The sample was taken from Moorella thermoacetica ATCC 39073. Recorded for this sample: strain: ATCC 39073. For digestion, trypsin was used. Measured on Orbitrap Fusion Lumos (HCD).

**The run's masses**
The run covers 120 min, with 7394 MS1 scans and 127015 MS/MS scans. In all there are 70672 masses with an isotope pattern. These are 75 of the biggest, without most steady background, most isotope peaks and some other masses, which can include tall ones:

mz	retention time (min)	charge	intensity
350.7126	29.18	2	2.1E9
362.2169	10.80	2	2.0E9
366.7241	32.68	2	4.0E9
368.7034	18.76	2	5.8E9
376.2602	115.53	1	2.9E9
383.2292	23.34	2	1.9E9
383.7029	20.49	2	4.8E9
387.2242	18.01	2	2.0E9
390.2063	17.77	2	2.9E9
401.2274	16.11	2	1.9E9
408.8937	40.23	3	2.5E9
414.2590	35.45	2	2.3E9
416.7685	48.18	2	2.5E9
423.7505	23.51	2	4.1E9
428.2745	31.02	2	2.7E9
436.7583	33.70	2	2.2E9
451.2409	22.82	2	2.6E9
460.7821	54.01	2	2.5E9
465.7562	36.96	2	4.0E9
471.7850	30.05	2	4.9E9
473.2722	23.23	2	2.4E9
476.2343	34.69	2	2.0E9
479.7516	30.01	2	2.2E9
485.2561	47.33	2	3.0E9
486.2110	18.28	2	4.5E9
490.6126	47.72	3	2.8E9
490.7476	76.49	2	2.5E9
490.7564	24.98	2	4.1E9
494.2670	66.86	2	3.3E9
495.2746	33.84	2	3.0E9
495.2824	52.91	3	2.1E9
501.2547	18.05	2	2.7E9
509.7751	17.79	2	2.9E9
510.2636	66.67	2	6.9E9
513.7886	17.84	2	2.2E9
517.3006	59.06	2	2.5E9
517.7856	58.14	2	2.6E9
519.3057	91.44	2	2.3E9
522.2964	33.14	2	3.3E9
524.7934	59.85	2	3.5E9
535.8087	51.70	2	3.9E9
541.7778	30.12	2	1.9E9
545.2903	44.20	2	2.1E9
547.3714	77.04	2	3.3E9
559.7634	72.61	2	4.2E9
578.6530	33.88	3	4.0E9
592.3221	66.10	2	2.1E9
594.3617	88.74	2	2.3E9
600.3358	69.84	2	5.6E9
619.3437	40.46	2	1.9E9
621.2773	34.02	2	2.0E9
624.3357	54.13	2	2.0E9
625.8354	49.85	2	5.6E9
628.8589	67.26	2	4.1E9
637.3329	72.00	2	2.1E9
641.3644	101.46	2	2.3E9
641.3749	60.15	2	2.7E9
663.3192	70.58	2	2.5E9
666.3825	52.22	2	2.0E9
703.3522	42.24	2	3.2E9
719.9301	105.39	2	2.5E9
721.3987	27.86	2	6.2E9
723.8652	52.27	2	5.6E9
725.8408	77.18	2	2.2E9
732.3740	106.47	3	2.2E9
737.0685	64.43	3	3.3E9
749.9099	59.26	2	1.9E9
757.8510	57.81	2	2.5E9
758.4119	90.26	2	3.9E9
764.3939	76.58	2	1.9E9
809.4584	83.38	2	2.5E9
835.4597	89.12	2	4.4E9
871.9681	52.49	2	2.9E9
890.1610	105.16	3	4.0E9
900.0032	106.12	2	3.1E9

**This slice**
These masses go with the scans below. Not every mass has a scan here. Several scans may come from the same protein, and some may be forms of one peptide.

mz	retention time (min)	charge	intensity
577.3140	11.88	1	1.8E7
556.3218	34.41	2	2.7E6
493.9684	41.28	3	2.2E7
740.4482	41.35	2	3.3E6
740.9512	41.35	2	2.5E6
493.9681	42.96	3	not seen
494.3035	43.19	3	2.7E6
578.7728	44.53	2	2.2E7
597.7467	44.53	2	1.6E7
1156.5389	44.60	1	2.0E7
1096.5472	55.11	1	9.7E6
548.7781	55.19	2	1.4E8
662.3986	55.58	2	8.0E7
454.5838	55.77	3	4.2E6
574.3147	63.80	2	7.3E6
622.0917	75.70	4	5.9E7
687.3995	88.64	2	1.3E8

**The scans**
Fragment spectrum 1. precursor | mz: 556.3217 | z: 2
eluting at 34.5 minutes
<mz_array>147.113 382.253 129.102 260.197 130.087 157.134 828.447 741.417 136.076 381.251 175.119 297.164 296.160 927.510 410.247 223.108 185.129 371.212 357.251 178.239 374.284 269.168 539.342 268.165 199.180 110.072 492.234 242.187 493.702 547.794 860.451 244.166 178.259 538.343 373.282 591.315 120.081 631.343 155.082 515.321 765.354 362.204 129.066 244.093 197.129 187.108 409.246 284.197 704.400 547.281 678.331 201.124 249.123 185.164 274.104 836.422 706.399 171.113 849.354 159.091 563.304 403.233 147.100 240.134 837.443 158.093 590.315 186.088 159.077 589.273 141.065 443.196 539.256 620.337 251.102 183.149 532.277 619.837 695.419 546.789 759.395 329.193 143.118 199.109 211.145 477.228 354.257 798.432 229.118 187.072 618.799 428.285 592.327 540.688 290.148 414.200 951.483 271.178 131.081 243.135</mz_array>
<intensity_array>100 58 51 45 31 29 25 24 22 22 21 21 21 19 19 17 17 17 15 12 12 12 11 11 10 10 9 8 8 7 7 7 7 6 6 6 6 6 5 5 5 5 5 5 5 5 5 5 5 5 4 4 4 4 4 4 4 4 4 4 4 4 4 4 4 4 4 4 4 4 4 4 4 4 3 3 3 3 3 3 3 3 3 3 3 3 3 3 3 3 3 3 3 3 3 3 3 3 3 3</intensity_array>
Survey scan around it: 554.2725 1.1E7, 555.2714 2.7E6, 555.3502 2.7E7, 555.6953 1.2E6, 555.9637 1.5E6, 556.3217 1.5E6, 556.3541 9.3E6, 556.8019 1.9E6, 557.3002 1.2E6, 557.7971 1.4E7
Peptide call: AIVSPESAPIK (99%)
Protein: Putative regulatory protein Moth_0891 (Moth_0891, Q2RK31)
Marked peaks: 147.113 y1 | 260.197 y2 | 357.251 y3 | 428.285 y4 | 515.321 y5 | 741.417 y7 | 371.212 y7++ | 828.447 y8 | 927.510 y9 | 185.129 b2 | 284.197 b3 | 129.102 y1-H2O | 130.087 y1-NH3 | 242.187 y2-H2O | 362.204 y7-H2O++ | 157.134 a2

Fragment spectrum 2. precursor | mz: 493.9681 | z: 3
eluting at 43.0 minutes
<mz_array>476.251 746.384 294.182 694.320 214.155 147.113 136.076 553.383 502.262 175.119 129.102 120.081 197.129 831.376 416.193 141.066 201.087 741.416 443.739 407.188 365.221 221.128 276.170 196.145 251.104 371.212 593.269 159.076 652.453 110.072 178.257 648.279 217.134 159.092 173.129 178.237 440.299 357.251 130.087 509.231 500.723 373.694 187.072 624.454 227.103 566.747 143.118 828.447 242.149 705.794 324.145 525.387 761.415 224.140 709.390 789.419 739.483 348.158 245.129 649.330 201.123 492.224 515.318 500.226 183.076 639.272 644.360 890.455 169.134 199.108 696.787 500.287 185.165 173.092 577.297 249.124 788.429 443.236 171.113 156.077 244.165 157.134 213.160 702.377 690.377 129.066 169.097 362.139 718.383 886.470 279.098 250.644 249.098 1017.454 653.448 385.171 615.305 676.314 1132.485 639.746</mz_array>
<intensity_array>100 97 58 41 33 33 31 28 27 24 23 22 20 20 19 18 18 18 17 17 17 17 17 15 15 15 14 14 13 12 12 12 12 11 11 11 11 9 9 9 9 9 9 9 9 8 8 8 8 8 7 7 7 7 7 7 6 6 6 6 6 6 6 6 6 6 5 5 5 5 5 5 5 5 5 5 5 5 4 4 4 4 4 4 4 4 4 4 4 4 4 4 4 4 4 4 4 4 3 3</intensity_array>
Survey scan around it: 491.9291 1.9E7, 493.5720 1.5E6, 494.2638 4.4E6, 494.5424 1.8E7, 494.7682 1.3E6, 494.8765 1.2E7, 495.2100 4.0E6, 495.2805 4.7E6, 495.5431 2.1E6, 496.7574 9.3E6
Against scan 1, this peptide measures about 368.25 Da heavier. Recurring here: that scan's y1, y3, y5, y7, y7++ and y8. Shifted by that mass: that scan's b2 to 553.383 (b5 here), b3 to 652.453 (b6 here).
Peptide call: RIVAIVSPESAPIK (90%)
Protein: Putative regulatory protein Moth_0891 (Moth_0891, Q2RK31)
Marked peaks: 147.113 y1 | 357.251 y3 | 515.318 y5 | 644.360 y6 | 741.416 y7 | 371.212 y7++ | 828.447 y8 | 440.299 b4 | 553.383 b5 | 652.453 b6 | 739.483 b7 | 129.102 y1-H2O | 130.087 y1-NH3 | 525.387 a5 | 624.454 a6
Looks chimeric with: ADYDWHTTAMDR (3+), giving 175.119 y1 | 187.072 b2 | 492.224 y4 | 593.269 y5 | 694.320 y6 | 831.376 y7 | 1017.454 y8 | 1132.485 y9

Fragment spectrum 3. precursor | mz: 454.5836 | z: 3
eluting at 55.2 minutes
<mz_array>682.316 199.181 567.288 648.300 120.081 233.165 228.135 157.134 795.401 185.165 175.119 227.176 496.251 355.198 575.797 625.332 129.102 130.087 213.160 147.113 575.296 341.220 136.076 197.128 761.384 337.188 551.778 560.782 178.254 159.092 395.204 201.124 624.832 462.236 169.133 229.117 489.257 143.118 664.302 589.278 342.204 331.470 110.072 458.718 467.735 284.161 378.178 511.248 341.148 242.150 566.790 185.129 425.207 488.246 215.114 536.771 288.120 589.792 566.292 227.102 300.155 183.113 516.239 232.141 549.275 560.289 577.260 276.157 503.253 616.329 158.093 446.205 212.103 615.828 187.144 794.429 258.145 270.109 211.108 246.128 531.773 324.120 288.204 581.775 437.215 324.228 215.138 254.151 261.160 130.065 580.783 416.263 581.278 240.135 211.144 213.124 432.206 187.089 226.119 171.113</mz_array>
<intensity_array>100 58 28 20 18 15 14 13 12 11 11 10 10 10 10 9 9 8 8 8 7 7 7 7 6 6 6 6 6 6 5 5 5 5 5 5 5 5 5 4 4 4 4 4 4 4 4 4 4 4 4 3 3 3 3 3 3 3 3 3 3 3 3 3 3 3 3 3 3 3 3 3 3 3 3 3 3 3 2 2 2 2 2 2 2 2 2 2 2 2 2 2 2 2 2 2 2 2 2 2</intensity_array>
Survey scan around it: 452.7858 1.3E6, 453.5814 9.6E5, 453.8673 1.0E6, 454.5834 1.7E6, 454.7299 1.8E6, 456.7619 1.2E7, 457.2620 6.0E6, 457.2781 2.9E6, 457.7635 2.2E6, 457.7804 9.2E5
Peptide call: not identified

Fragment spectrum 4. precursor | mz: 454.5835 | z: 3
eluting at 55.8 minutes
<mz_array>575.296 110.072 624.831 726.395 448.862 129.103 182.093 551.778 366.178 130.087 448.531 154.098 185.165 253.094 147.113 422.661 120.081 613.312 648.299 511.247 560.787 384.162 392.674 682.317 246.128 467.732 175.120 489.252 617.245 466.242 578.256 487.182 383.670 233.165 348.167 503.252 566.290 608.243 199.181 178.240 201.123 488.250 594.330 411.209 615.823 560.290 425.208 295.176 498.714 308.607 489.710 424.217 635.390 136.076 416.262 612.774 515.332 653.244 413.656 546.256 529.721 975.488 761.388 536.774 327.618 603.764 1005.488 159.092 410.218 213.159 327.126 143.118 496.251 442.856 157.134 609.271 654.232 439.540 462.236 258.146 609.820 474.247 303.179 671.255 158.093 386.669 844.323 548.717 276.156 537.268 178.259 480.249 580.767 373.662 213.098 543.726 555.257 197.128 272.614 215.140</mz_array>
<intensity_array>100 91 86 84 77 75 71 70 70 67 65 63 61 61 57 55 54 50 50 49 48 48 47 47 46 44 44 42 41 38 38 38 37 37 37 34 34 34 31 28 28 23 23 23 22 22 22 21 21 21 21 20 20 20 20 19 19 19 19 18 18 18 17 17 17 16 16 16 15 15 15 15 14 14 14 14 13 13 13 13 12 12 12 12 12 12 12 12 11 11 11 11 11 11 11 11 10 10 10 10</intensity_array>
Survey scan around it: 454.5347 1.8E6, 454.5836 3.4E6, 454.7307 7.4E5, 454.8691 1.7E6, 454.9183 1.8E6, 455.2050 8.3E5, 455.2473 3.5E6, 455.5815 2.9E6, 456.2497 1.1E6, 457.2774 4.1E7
Peptide call: unknown

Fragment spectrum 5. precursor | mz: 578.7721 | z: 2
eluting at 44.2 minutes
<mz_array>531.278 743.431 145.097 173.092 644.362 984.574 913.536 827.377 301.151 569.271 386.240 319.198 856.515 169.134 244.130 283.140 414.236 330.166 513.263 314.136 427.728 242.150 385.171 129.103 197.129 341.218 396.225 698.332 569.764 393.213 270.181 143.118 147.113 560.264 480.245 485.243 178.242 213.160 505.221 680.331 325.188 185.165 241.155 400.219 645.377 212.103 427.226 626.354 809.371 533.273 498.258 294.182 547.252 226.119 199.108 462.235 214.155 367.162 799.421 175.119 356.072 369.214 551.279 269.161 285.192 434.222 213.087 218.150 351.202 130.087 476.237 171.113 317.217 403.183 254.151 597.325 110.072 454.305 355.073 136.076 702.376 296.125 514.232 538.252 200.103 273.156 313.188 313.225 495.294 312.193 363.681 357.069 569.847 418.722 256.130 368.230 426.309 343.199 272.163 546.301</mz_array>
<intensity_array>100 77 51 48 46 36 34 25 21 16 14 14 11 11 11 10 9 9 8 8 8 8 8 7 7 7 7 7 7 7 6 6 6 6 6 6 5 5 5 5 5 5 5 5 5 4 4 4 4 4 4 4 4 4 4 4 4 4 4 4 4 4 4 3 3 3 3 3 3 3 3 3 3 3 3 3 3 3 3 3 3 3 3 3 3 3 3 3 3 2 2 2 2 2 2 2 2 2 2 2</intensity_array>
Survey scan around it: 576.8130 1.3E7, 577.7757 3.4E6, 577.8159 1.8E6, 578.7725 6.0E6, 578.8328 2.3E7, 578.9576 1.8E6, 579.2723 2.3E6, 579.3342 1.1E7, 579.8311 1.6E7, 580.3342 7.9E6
Peptide call: EPLASAEEPVD (90%)
Protein: Putative regulatory protein Moth_0891 (Moth_0891, Q2RK31)
Marked peaks: 330.166 y3 | 498.258 b5 | 698.332 b7 | 827.377 b8 | 393.213 b4-H2O | 480.245 b5-H2O | 551.279 b6-H2O | 680.331 b7-H2O | 809.371 b8-H2O | 199.108 a2 | 312.193 a3 | 569.764 p-H2O++
Looks chimeric with: TAAGIVLPDTAK (2+), giving 147.113 y1 | 173.092 b2 | 218.150 y2 | 244.130 b3 | 301.151 b4 | 319.198 y3 | 414.236 b5 | 434.222 y4 | 531.278 y5 | 644.362 y6 | 743.431 y7 | 856.515 y8 | 913.536 y9 | 984.574 y10

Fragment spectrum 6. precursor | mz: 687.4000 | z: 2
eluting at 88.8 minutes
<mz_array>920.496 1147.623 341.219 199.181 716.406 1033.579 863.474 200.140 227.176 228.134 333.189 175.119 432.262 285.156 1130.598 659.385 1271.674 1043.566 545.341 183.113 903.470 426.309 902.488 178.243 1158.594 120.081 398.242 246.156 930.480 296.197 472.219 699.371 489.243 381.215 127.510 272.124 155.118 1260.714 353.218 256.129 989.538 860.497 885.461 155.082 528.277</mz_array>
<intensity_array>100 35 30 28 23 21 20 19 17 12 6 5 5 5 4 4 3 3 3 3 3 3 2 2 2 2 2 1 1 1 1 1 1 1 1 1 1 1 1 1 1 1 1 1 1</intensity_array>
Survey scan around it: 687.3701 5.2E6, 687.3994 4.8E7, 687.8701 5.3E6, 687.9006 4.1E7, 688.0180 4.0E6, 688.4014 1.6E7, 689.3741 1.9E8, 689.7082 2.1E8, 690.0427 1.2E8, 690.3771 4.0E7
Peptide call: LINIGFGNIVSAR (99%)
Protein: Putative regulatory protein Moth_0891 (Moth_0891, Q2RK31)
Marked peaks: 175.119 y1 | 246.156 y2 | 333.189 y3 | 432.262 y4 | 545.341 y5 | 659.385 y6 | 716.406 y7 | 863.474 y8 | 920.496 y9 | 1033.579 y10 | 1147.623 y11 | 1260.714 y12 | 227.176 b2 | 341.219 b3 | 902.488 y9-H2O | 903.470 y9-NH3 | 1130.598 y11-NH3 | 199.181 a2 | 200.140 int IN-CO | 228.134 int IN | 285.156 int NIG | 398.242 int INIG | 120.081 F immonium

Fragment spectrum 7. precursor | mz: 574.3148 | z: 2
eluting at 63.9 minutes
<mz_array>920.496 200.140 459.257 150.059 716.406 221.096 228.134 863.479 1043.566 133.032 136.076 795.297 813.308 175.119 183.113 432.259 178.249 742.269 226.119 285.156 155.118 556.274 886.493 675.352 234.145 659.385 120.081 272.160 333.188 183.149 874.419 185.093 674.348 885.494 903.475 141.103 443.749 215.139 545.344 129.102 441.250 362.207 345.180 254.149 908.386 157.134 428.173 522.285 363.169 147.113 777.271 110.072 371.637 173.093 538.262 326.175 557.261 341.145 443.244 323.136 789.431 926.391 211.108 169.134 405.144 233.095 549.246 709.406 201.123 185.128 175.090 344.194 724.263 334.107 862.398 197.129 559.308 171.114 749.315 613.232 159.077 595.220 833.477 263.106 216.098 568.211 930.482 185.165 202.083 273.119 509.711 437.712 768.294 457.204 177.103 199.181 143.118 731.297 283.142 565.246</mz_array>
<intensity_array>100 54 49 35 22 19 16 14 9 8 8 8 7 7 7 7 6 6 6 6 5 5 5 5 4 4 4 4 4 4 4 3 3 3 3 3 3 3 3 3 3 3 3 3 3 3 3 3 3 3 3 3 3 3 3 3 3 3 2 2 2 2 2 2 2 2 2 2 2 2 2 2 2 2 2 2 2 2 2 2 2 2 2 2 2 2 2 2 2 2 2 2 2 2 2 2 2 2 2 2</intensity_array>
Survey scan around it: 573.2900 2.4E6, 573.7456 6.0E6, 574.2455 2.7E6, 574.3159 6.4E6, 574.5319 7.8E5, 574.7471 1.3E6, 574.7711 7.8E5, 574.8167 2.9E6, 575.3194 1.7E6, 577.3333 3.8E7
Compared with scan 6, this peptide measures about 226.17 Da lighter. Recurring here: scan 6's y1, y3, y4, y5, y6, y7, y8 and y9.
Peptide call: NIGFGNIVSAR (99%)
Protein: Putative regulatory protein Moth_0891 (Moth_0891, Q2RK31)
Marked peaks: 175.119 y1 | 333.188 y3 | 432.259 y4 | 545.344 y5 | 659.385 y6 | 716.406 y7 | 863.479 y8 | 920.496 y9 | 228.134 b2 | 285.156 b3 | 903.475 y9-NH3 | 211.108 b2-NH3 | 200.140 a2 | 143.118 int IG-CO | 159.077 int SA | 171.114 int IG | 120.081 F immonium

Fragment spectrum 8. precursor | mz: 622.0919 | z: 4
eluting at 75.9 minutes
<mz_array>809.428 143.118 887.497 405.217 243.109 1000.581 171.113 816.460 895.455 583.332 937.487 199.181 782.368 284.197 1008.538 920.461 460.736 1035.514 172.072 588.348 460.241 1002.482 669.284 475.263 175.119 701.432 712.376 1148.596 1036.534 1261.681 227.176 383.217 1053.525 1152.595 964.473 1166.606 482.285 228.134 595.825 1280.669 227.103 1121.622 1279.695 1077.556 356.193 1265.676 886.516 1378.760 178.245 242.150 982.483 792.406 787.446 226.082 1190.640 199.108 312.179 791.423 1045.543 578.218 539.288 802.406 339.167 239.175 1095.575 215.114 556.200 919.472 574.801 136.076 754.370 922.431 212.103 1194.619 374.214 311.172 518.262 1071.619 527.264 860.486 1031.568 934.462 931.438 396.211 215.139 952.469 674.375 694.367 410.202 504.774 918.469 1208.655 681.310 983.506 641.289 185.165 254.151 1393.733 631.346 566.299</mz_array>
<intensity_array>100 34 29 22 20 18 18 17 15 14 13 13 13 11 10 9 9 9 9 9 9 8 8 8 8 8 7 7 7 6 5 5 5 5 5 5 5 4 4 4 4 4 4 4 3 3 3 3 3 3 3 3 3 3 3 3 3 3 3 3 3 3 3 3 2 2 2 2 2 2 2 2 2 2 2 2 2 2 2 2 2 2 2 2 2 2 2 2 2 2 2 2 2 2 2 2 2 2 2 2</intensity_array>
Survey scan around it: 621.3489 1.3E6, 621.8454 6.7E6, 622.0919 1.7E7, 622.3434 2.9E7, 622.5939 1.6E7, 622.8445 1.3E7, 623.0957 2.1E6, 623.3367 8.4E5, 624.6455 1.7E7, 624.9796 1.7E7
Peptide call: AVIITDSDHIILSAVQPETVAHR (99%)
Protein: Putative regulatory protein Moth_0891 (Moth_0891, Q2RK31)
Marked peaks: 175.119 y1 | 312.179 y2 | 383.217 y3 | 482.285 y4 | 583.332 y5 | 712.376 y6 | 809.428 y7 | 405.217 y7++ | 937.487 y8 | 1194.619 y11 | 171.113 b2 | 284.197 b3 | 952.469 b9 | 1378.760 b13 | 887.497 b17++ | 694.367 y6-H2O | 791.423 y7-H2O | 792.406 y7-NH3 | 396.211 y7-H2O++ | 919.472 y8-H2O | 920.461 y8-NH3 | 460.241 y8-H2O++ | 460.736 y8-NH3++ | 934.462 b9-H2O | 143.118 a2 | 199.108 int PE-CO | 199.181 int II-CO | 215.139 int IT | 227.103 int PE | 227.176 int II | 228.134 int VQ
Looks chimeric with: NGALADLITAGAR (2+), giving 172.072 b2 | 243.109 b3 | 356.193 b4 | 374.214 y4 | 475.263 y5 | 588.348 y6 | 701.432 y7 | 816.460 y8 | 1000.581 y10 | 1071.619 y11

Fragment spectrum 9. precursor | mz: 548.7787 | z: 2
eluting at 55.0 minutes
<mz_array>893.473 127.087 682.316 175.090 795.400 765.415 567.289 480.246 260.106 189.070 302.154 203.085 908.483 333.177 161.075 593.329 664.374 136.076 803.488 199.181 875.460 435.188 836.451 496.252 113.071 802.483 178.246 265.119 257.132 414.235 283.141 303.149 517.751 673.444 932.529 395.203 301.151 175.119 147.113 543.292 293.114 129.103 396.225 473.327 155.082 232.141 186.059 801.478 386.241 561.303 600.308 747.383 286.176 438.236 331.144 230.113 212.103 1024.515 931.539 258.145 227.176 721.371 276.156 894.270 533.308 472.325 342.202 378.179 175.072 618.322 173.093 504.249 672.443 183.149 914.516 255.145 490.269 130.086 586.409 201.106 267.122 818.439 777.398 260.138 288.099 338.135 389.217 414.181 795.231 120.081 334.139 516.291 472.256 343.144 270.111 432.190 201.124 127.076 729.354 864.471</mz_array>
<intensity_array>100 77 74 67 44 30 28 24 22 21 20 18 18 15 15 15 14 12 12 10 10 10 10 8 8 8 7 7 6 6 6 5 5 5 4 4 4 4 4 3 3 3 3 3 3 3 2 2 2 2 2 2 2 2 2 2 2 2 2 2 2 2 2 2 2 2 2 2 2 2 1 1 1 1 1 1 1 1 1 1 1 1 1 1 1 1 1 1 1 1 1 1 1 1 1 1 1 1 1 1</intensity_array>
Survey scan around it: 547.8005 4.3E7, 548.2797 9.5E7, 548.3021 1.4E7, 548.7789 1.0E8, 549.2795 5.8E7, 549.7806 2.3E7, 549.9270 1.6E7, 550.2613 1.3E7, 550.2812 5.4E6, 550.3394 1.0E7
Peptide call: GMLIDATYGR (99%)
Protein: Putative regulatory protein Moth_0891 (Moth_0891, Q2RK31)
Marked peaks: 175.119 y1 | 232.141 y2 | 395.203 y3 | 496.252 y4 | 567.289 y5 | 682.316 y6 | 795.400 y7 | 908.483 y8 | 189.070 b2 | 302.154 b3 | 378.179 y3-NH3 | 161.075 a2 | 342.202 int LID | 136.076 Y immonium
Looks chimeric with: AMGATALFGEK (2+), giving 147.113 y1 | 203.085 b2 | 260.106 b3 | 276.156 y2 | 331.144 b4 | 333.177 y3 | 432.190 b5 | 480.246 y4 | 593.329 y5 | 765.415 y7 | 836.451 y8 | 893.473 y9 | 1024.515 y10

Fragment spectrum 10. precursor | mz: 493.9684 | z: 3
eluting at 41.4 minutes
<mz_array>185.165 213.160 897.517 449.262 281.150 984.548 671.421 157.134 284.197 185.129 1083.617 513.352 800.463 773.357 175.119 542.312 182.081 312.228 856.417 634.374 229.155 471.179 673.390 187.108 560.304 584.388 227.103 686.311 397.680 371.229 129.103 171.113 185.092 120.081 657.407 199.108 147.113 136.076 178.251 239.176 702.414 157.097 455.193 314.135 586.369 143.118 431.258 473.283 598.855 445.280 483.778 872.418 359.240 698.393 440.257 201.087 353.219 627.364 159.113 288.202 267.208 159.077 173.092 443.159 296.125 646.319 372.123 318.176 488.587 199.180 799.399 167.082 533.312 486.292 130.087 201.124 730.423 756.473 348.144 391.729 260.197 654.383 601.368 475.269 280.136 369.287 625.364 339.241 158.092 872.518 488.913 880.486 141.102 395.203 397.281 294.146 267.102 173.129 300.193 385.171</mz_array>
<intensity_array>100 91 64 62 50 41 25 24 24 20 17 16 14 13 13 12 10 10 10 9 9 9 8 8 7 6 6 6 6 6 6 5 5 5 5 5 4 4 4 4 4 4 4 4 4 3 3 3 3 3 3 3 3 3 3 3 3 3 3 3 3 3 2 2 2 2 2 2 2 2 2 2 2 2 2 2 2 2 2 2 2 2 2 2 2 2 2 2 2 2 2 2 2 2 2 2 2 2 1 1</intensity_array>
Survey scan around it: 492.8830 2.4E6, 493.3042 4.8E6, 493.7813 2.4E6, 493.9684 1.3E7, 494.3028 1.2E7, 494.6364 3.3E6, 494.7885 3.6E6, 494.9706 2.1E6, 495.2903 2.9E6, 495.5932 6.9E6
Peptide call: IVAIVSPESAPIKR (99%)
Protein: Putative regulatory protein Moth_0891 (Moth_0891, Q2RK31)
Marked peaks: 175.119 y1 | 513.352 y4 | 584.388 y5 | 671.421 y6 | 800.463 y7 | 897.517 y8 | 449.262 y8++ | 984.548 y9 | 1083.617 y10 | 542.312 y10++ | 598.855 y11++ | 634.374 y12++ | 213.160 b2 | 284.197 b3 | 397.281 b4 | 158.092 y1-NH3 | 391.729 y7-H2O++ | 880.486 y8-NH3 | 440.257 y8-H2O++ | 533.312 y10-H2O++ | 625.364 y12-H2O++ | 185.165 a2 | 369.287 a4 | 143.118 int VA-CO | 157.097 int SP-CO | 157.134 int AI-CO | 159.077 int SA | 159.113 int VS-CO | 167.082 int SP-H2O | 171.113 int VA | 185.092 int SP | 185.129 int AI | 187.108 int VS | 199.108 int PE-CO | 227.103 int PE | 296.125 int SPE-H2O | 300.193 int IVS | 314.135 int SPE | 339.241 int PIK | 371.229 int AIVS | 385.171 int PESA

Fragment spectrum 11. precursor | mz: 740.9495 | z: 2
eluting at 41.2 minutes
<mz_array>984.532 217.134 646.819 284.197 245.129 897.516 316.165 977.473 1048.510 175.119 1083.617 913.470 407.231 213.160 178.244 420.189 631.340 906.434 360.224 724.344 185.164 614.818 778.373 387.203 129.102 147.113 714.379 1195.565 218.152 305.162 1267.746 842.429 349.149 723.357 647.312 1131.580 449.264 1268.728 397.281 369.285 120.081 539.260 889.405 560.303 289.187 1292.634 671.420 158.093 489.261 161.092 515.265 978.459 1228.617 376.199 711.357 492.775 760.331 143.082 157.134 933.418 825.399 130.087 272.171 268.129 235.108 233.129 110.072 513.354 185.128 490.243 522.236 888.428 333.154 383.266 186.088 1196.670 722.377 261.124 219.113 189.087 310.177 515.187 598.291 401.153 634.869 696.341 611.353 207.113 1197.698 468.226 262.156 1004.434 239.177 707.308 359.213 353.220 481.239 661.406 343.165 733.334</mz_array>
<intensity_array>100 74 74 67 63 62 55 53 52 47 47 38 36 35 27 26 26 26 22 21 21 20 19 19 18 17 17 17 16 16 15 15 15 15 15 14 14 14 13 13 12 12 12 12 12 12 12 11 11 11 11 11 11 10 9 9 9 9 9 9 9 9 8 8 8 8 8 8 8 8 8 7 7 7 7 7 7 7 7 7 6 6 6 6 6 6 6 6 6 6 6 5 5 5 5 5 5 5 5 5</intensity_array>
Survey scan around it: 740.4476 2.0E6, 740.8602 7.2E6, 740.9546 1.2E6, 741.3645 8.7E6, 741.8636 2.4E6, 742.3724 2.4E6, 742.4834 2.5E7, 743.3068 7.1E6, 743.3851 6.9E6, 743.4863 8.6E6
Peptide call: IVAIVSPESAPIKR selected as M+1 (99%)
Protein: Putative regulatory protein Moth_0891 (Moth_0891, Q2RK31)
Marked peaks: 175.119 y1 | 513.354 y4 | 671.420 y6 | 897.516 y8 | 449.264 y8++ | 492.775 y9++ | 1083.617 y10 | 1267.746 y12 | 213.160 b2 | 284.197 b3 | 397.281 b4 | 158.093 y1-NH3 | 185.164 a2 | 369.285 a4 | 383.266 int VAIV

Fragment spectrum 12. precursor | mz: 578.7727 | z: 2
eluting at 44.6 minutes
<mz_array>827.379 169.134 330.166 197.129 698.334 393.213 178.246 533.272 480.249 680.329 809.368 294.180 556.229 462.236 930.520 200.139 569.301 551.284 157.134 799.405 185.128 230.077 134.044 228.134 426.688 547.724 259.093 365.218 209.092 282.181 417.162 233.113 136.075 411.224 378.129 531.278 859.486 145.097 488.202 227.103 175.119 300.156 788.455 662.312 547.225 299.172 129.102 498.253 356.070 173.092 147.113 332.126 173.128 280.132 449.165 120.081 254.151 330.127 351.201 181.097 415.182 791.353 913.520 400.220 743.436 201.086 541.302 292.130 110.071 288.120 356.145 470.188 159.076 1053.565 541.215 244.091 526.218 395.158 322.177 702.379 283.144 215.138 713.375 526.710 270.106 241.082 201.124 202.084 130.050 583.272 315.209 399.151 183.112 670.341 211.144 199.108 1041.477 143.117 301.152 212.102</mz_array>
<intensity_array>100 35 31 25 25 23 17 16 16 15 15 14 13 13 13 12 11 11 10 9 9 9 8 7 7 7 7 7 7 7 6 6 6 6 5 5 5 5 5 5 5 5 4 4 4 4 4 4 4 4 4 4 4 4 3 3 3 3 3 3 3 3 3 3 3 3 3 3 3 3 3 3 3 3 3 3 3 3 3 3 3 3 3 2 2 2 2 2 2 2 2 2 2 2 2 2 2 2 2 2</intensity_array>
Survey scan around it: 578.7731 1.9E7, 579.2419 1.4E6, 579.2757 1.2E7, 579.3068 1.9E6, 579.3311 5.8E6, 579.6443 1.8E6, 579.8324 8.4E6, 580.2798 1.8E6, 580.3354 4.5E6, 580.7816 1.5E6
Same precursor as scan 5 and at about the same time. The peaks in common include scan 5's b5, b7, b8 and y3.
Peptide call: EPLASAEEPVD (99%)
Protein: Putative regulatory protein Moth_0891 (Moth_0891, Q2RK31)
Marked peaks: 134.044 y1 | 233.113 y2 | 330.166 y3 | 227.103 b2 | 411.224 b4 | 498.253 b5 | 698.334 b7 | 827.379 b8 | 209.092 b2-H2O | 322.177 b3-H2O | 393.213 b4-H2O | 480.249 b5-H2O | 551.284 b6-H2O | 680.329 b7-H2O | 809.368 b8-H2O | 199.108 a2 | 670.341 a7 | 282.181 int PLA | 288.120 int SAE | 330.127 int AEE | 356.145 int EEP | 417.162 int SAEE

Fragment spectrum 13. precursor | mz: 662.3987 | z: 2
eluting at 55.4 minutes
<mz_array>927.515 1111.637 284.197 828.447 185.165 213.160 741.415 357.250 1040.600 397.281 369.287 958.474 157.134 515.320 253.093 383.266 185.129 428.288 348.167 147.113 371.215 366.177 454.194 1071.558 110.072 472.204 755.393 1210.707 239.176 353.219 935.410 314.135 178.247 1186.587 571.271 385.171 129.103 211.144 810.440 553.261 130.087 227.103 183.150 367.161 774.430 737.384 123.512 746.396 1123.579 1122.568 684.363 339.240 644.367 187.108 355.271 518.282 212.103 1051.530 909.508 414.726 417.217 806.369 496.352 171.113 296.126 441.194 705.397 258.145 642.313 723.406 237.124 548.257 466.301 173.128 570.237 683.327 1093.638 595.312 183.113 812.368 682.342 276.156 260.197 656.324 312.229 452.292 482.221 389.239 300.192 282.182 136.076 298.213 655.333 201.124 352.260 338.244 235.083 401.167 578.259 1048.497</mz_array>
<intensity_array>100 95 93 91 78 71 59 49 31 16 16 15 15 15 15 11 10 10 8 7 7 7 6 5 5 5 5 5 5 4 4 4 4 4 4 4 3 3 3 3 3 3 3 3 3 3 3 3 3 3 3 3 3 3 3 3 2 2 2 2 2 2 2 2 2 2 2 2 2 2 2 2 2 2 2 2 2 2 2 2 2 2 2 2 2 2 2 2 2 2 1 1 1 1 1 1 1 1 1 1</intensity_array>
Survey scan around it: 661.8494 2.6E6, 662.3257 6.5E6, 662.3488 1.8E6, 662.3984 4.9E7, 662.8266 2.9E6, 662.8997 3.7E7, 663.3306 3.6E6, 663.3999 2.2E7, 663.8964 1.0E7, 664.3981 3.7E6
Against scan 2, the neutral mass is about 156.10 Da lighter. The peaks in common include scan 2's y1, y3, y5, y6, y7, y7++ and y8. Moved by the same mass: scan 2's b4 to 284.197 (b3 here), b5 to 397.281 (b4 here), b6 to 496.352 (b5 here).
Peptide call: IVAIVSPESAPIK (99%)
Protein: Putative regulatory protein Moth_0891 (Moth_0891, Q2RK31)
Marked peaks: 147.113 y1 | 260.197 y2 | 357.250 y3 | 428.288 y4 | 515.320 y5 | 644.367 y6 | 741.415 y7 | 371.215 y7++ | 828.447 y8 | 414.726 y8++ | 927.515 y9 | 1040.600 y10 | 1111.637 y11 | 1210.707 y12 | 213.160 b2 | 284.197 b3 | 397.281 b4 | 496.352 b5 | 129.103 y1-H2O | 130.087 y1-NH3 | 339.240 y3-H2O | 723.406 y7-H2O | 810.440 y8-H2O | 909.508 y9-H2O | 185.165 a2 | 369.287 a4 | 157.134 int AI-CO | 171.113 int VA | 183.150 int PI-CO | 185.129 int AI | 187.108 int VS | 211.144 int PI | 227.103 int PE | 282.182 int API | 296.126 int SPE-H2O | 300.192 int IVS | 314.135 int SPE | 383.266 int VAIV | 385.171 int PESA | 401.167 int SPES | 595.312 int PESAPI
Looks chimeric with: HDIPDLDELEK (2+), giving 253.093 b2 | 276.156 y2 | 366.177 b3 | 389.239 y3 | 518.282 y4 | 578.259 b5 | 746.396 y6 | 806.369 b7 | 935.410 b8 | 958.474 y8 | 1048.497 b9 | 1071.558 y9 | 1186.587 y10

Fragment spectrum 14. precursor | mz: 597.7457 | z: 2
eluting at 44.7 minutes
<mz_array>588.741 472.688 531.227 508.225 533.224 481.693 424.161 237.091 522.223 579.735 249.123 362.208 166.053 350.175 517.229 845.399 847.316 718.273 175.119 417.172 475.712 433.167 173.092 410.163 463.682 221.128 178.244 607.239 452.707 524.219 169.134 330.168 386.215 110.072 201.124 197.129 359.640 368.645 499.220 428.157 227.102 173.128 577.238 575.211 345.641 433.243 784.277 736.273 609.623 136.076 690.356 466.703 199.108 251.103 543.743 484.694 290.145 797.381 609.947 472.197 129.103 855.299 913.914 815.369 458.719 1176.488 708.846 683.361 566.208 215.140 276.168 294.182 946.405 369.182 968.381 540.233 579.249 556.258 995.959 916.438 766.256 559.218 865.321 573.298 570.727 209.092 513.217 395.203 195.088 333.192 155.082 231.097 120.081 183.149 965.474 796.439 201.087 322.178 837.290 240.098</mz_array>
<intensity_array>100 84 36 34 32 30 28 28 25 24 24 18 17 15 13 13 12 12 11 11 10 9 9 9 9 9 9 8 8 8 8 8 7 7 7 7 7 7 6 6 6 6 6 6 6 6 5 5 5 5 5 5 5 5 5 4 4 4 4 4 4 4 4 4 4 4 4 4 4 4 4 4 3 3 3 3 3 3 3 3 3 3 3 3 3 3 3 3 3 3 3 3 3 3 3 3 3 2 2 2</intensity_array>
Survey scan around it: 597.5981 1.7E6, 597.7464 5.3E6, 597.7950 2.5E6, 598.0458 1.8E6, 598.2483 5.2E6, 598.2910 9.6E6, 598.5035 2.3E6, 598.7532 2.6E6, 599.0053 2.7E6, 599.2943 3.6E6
Against scan 12, this peptide measures about 37.95 Da heavier. Recurring here: scan 12's b2 and y3. Moved by the same mass: that scan's b7 to 736.273, b8 to 865.321.
Peptide call: EPLASAEEPVD and a calcium ion in place of two protons (+37.947 Da), position not fixed by the fragments (70%); something else (30%)
Protein: Putative regulatory protein Moth_0891 (Moth_0891, Q2RK31), if the peptide is right
Marked peaks: 330.168 y3 | 784.277 y7 | 855.299 y8 | 968.381 y9 | 227.102 b2 | 736.273 b7 | 865.321 b8 | 766.256 y7-H2O | 837.290 y8-H2O | 209.092 b2-H2O | 322.178 b3-H2O | 718.273 b7-H2O | 847.316 b8-H2O | 199.108 a2 | 588.741 p-H2O++

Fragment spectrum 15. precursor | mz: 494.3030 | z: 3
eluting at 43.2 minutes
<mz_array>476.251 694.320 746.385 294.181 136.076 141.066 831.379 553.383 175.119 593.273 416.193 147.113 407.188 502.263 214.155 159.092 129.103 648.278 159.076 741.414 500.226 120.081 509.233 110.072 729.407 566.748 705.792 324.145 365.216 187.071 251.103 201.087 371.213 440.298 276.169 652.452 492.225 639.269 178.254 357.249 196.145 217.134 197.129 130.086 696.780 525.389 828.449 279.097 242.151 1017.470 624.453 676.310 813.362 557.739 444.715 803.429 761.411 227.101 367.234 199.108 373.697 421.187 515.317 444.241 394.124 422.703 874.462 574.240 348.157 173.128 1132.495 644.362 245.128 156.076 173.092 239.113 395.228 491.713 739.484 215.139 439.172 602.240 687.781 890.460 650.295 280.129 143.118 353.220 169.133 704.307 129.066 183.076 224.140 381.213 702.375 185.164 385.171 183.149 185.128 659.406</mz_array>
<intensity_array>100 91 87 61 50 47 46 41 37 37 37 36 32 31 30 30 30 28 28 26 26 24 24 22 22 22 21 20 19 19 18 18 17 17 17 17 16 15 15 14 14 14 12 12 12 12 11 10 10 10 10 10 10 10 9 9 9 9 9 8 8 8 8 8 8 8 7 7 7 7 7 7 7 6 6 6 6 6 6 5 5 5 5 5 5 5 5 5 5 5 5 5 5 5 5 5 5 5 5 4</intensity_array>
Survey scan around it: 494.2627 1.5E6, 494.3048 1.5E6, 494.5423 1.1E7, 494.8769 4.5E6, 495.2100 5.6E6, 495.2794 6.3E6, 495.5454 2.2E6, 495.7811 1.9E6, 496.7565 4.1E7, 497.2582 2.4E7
Peptide call: RIVAIVSPESAPIK selected as M+1 (90%)
Protein: Putative regulatory protein Moth_0891 (Moth_0891, Q2RK31)
Marked peaks: 147.113 y1 | 357.249 y3 | 515.317 y5 | 644.362 y6 | 741.414 y7 | 371.213 y7++ | 828.449 y8 | 440.298 b4 | 553.383 b5 | 652.452 b6 | 739.484 b7 | 129.103 y1-H2O | 130.086 y1-NH3 | 525.389 a5 | 624.453 a6

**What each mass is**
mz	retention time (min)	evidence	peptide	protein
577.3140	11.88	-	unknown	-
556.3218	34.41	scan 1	AIVSPESAPIK	Moth_0891
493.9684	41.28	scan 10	IVAIVSPESAPIKR	Moth_0891
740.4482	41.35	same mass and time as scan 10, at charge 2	IVAIVSPESAPIKR	Moth_0891
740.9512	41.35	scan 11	IVAIVSPESAPIKR selected as M+1	Moth_0891
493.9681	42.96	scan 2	RIVAIVSPESAPIK	Moth_0891
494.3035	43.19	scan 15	RIVAIVSPESAPIK selected as M+1	Moth_0891
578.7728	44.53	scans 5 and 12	EPLASAEEPVD	Moth_0891
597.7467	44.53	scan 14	EPLASAEEPVD, carrying a calcium ion in place of two protons (+37.947 Da) at an undetermined site (uncertain)	Moth_0891, if the peptide is right
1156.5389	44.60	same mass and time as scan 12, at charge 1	EPLASAEEPVD	Moth_0891
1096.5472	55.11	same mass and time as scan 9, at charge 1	GMLIDATYGR	Moth_0891
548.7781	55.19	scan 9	GMLIDATYGR	Moth_0891
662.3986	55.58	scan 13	IVAIVSPESAPIK	Moth_0891
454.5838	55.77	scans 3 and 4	unknown	-
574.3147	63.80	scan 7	NIGFGNIVSAR	Moth_0891
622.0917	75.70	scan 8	AVIITDSDHIILSAVQPETVAHR	Moth_0891
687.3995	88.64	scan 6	LINIGFGNIVSAR	Moth_0891

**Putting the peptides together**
- Scans 1, 2, 5, 6, 7, 8, 9, 10, 11, 12, 13 and 15: 9 peptides of Putative regulatory protein Moth_0891 (Moth_0891, Q2RK31). These scans cover residues 5-32, 41-50, 54-76 and 81-91 of its 91 residues. Scan 14 may belong here too.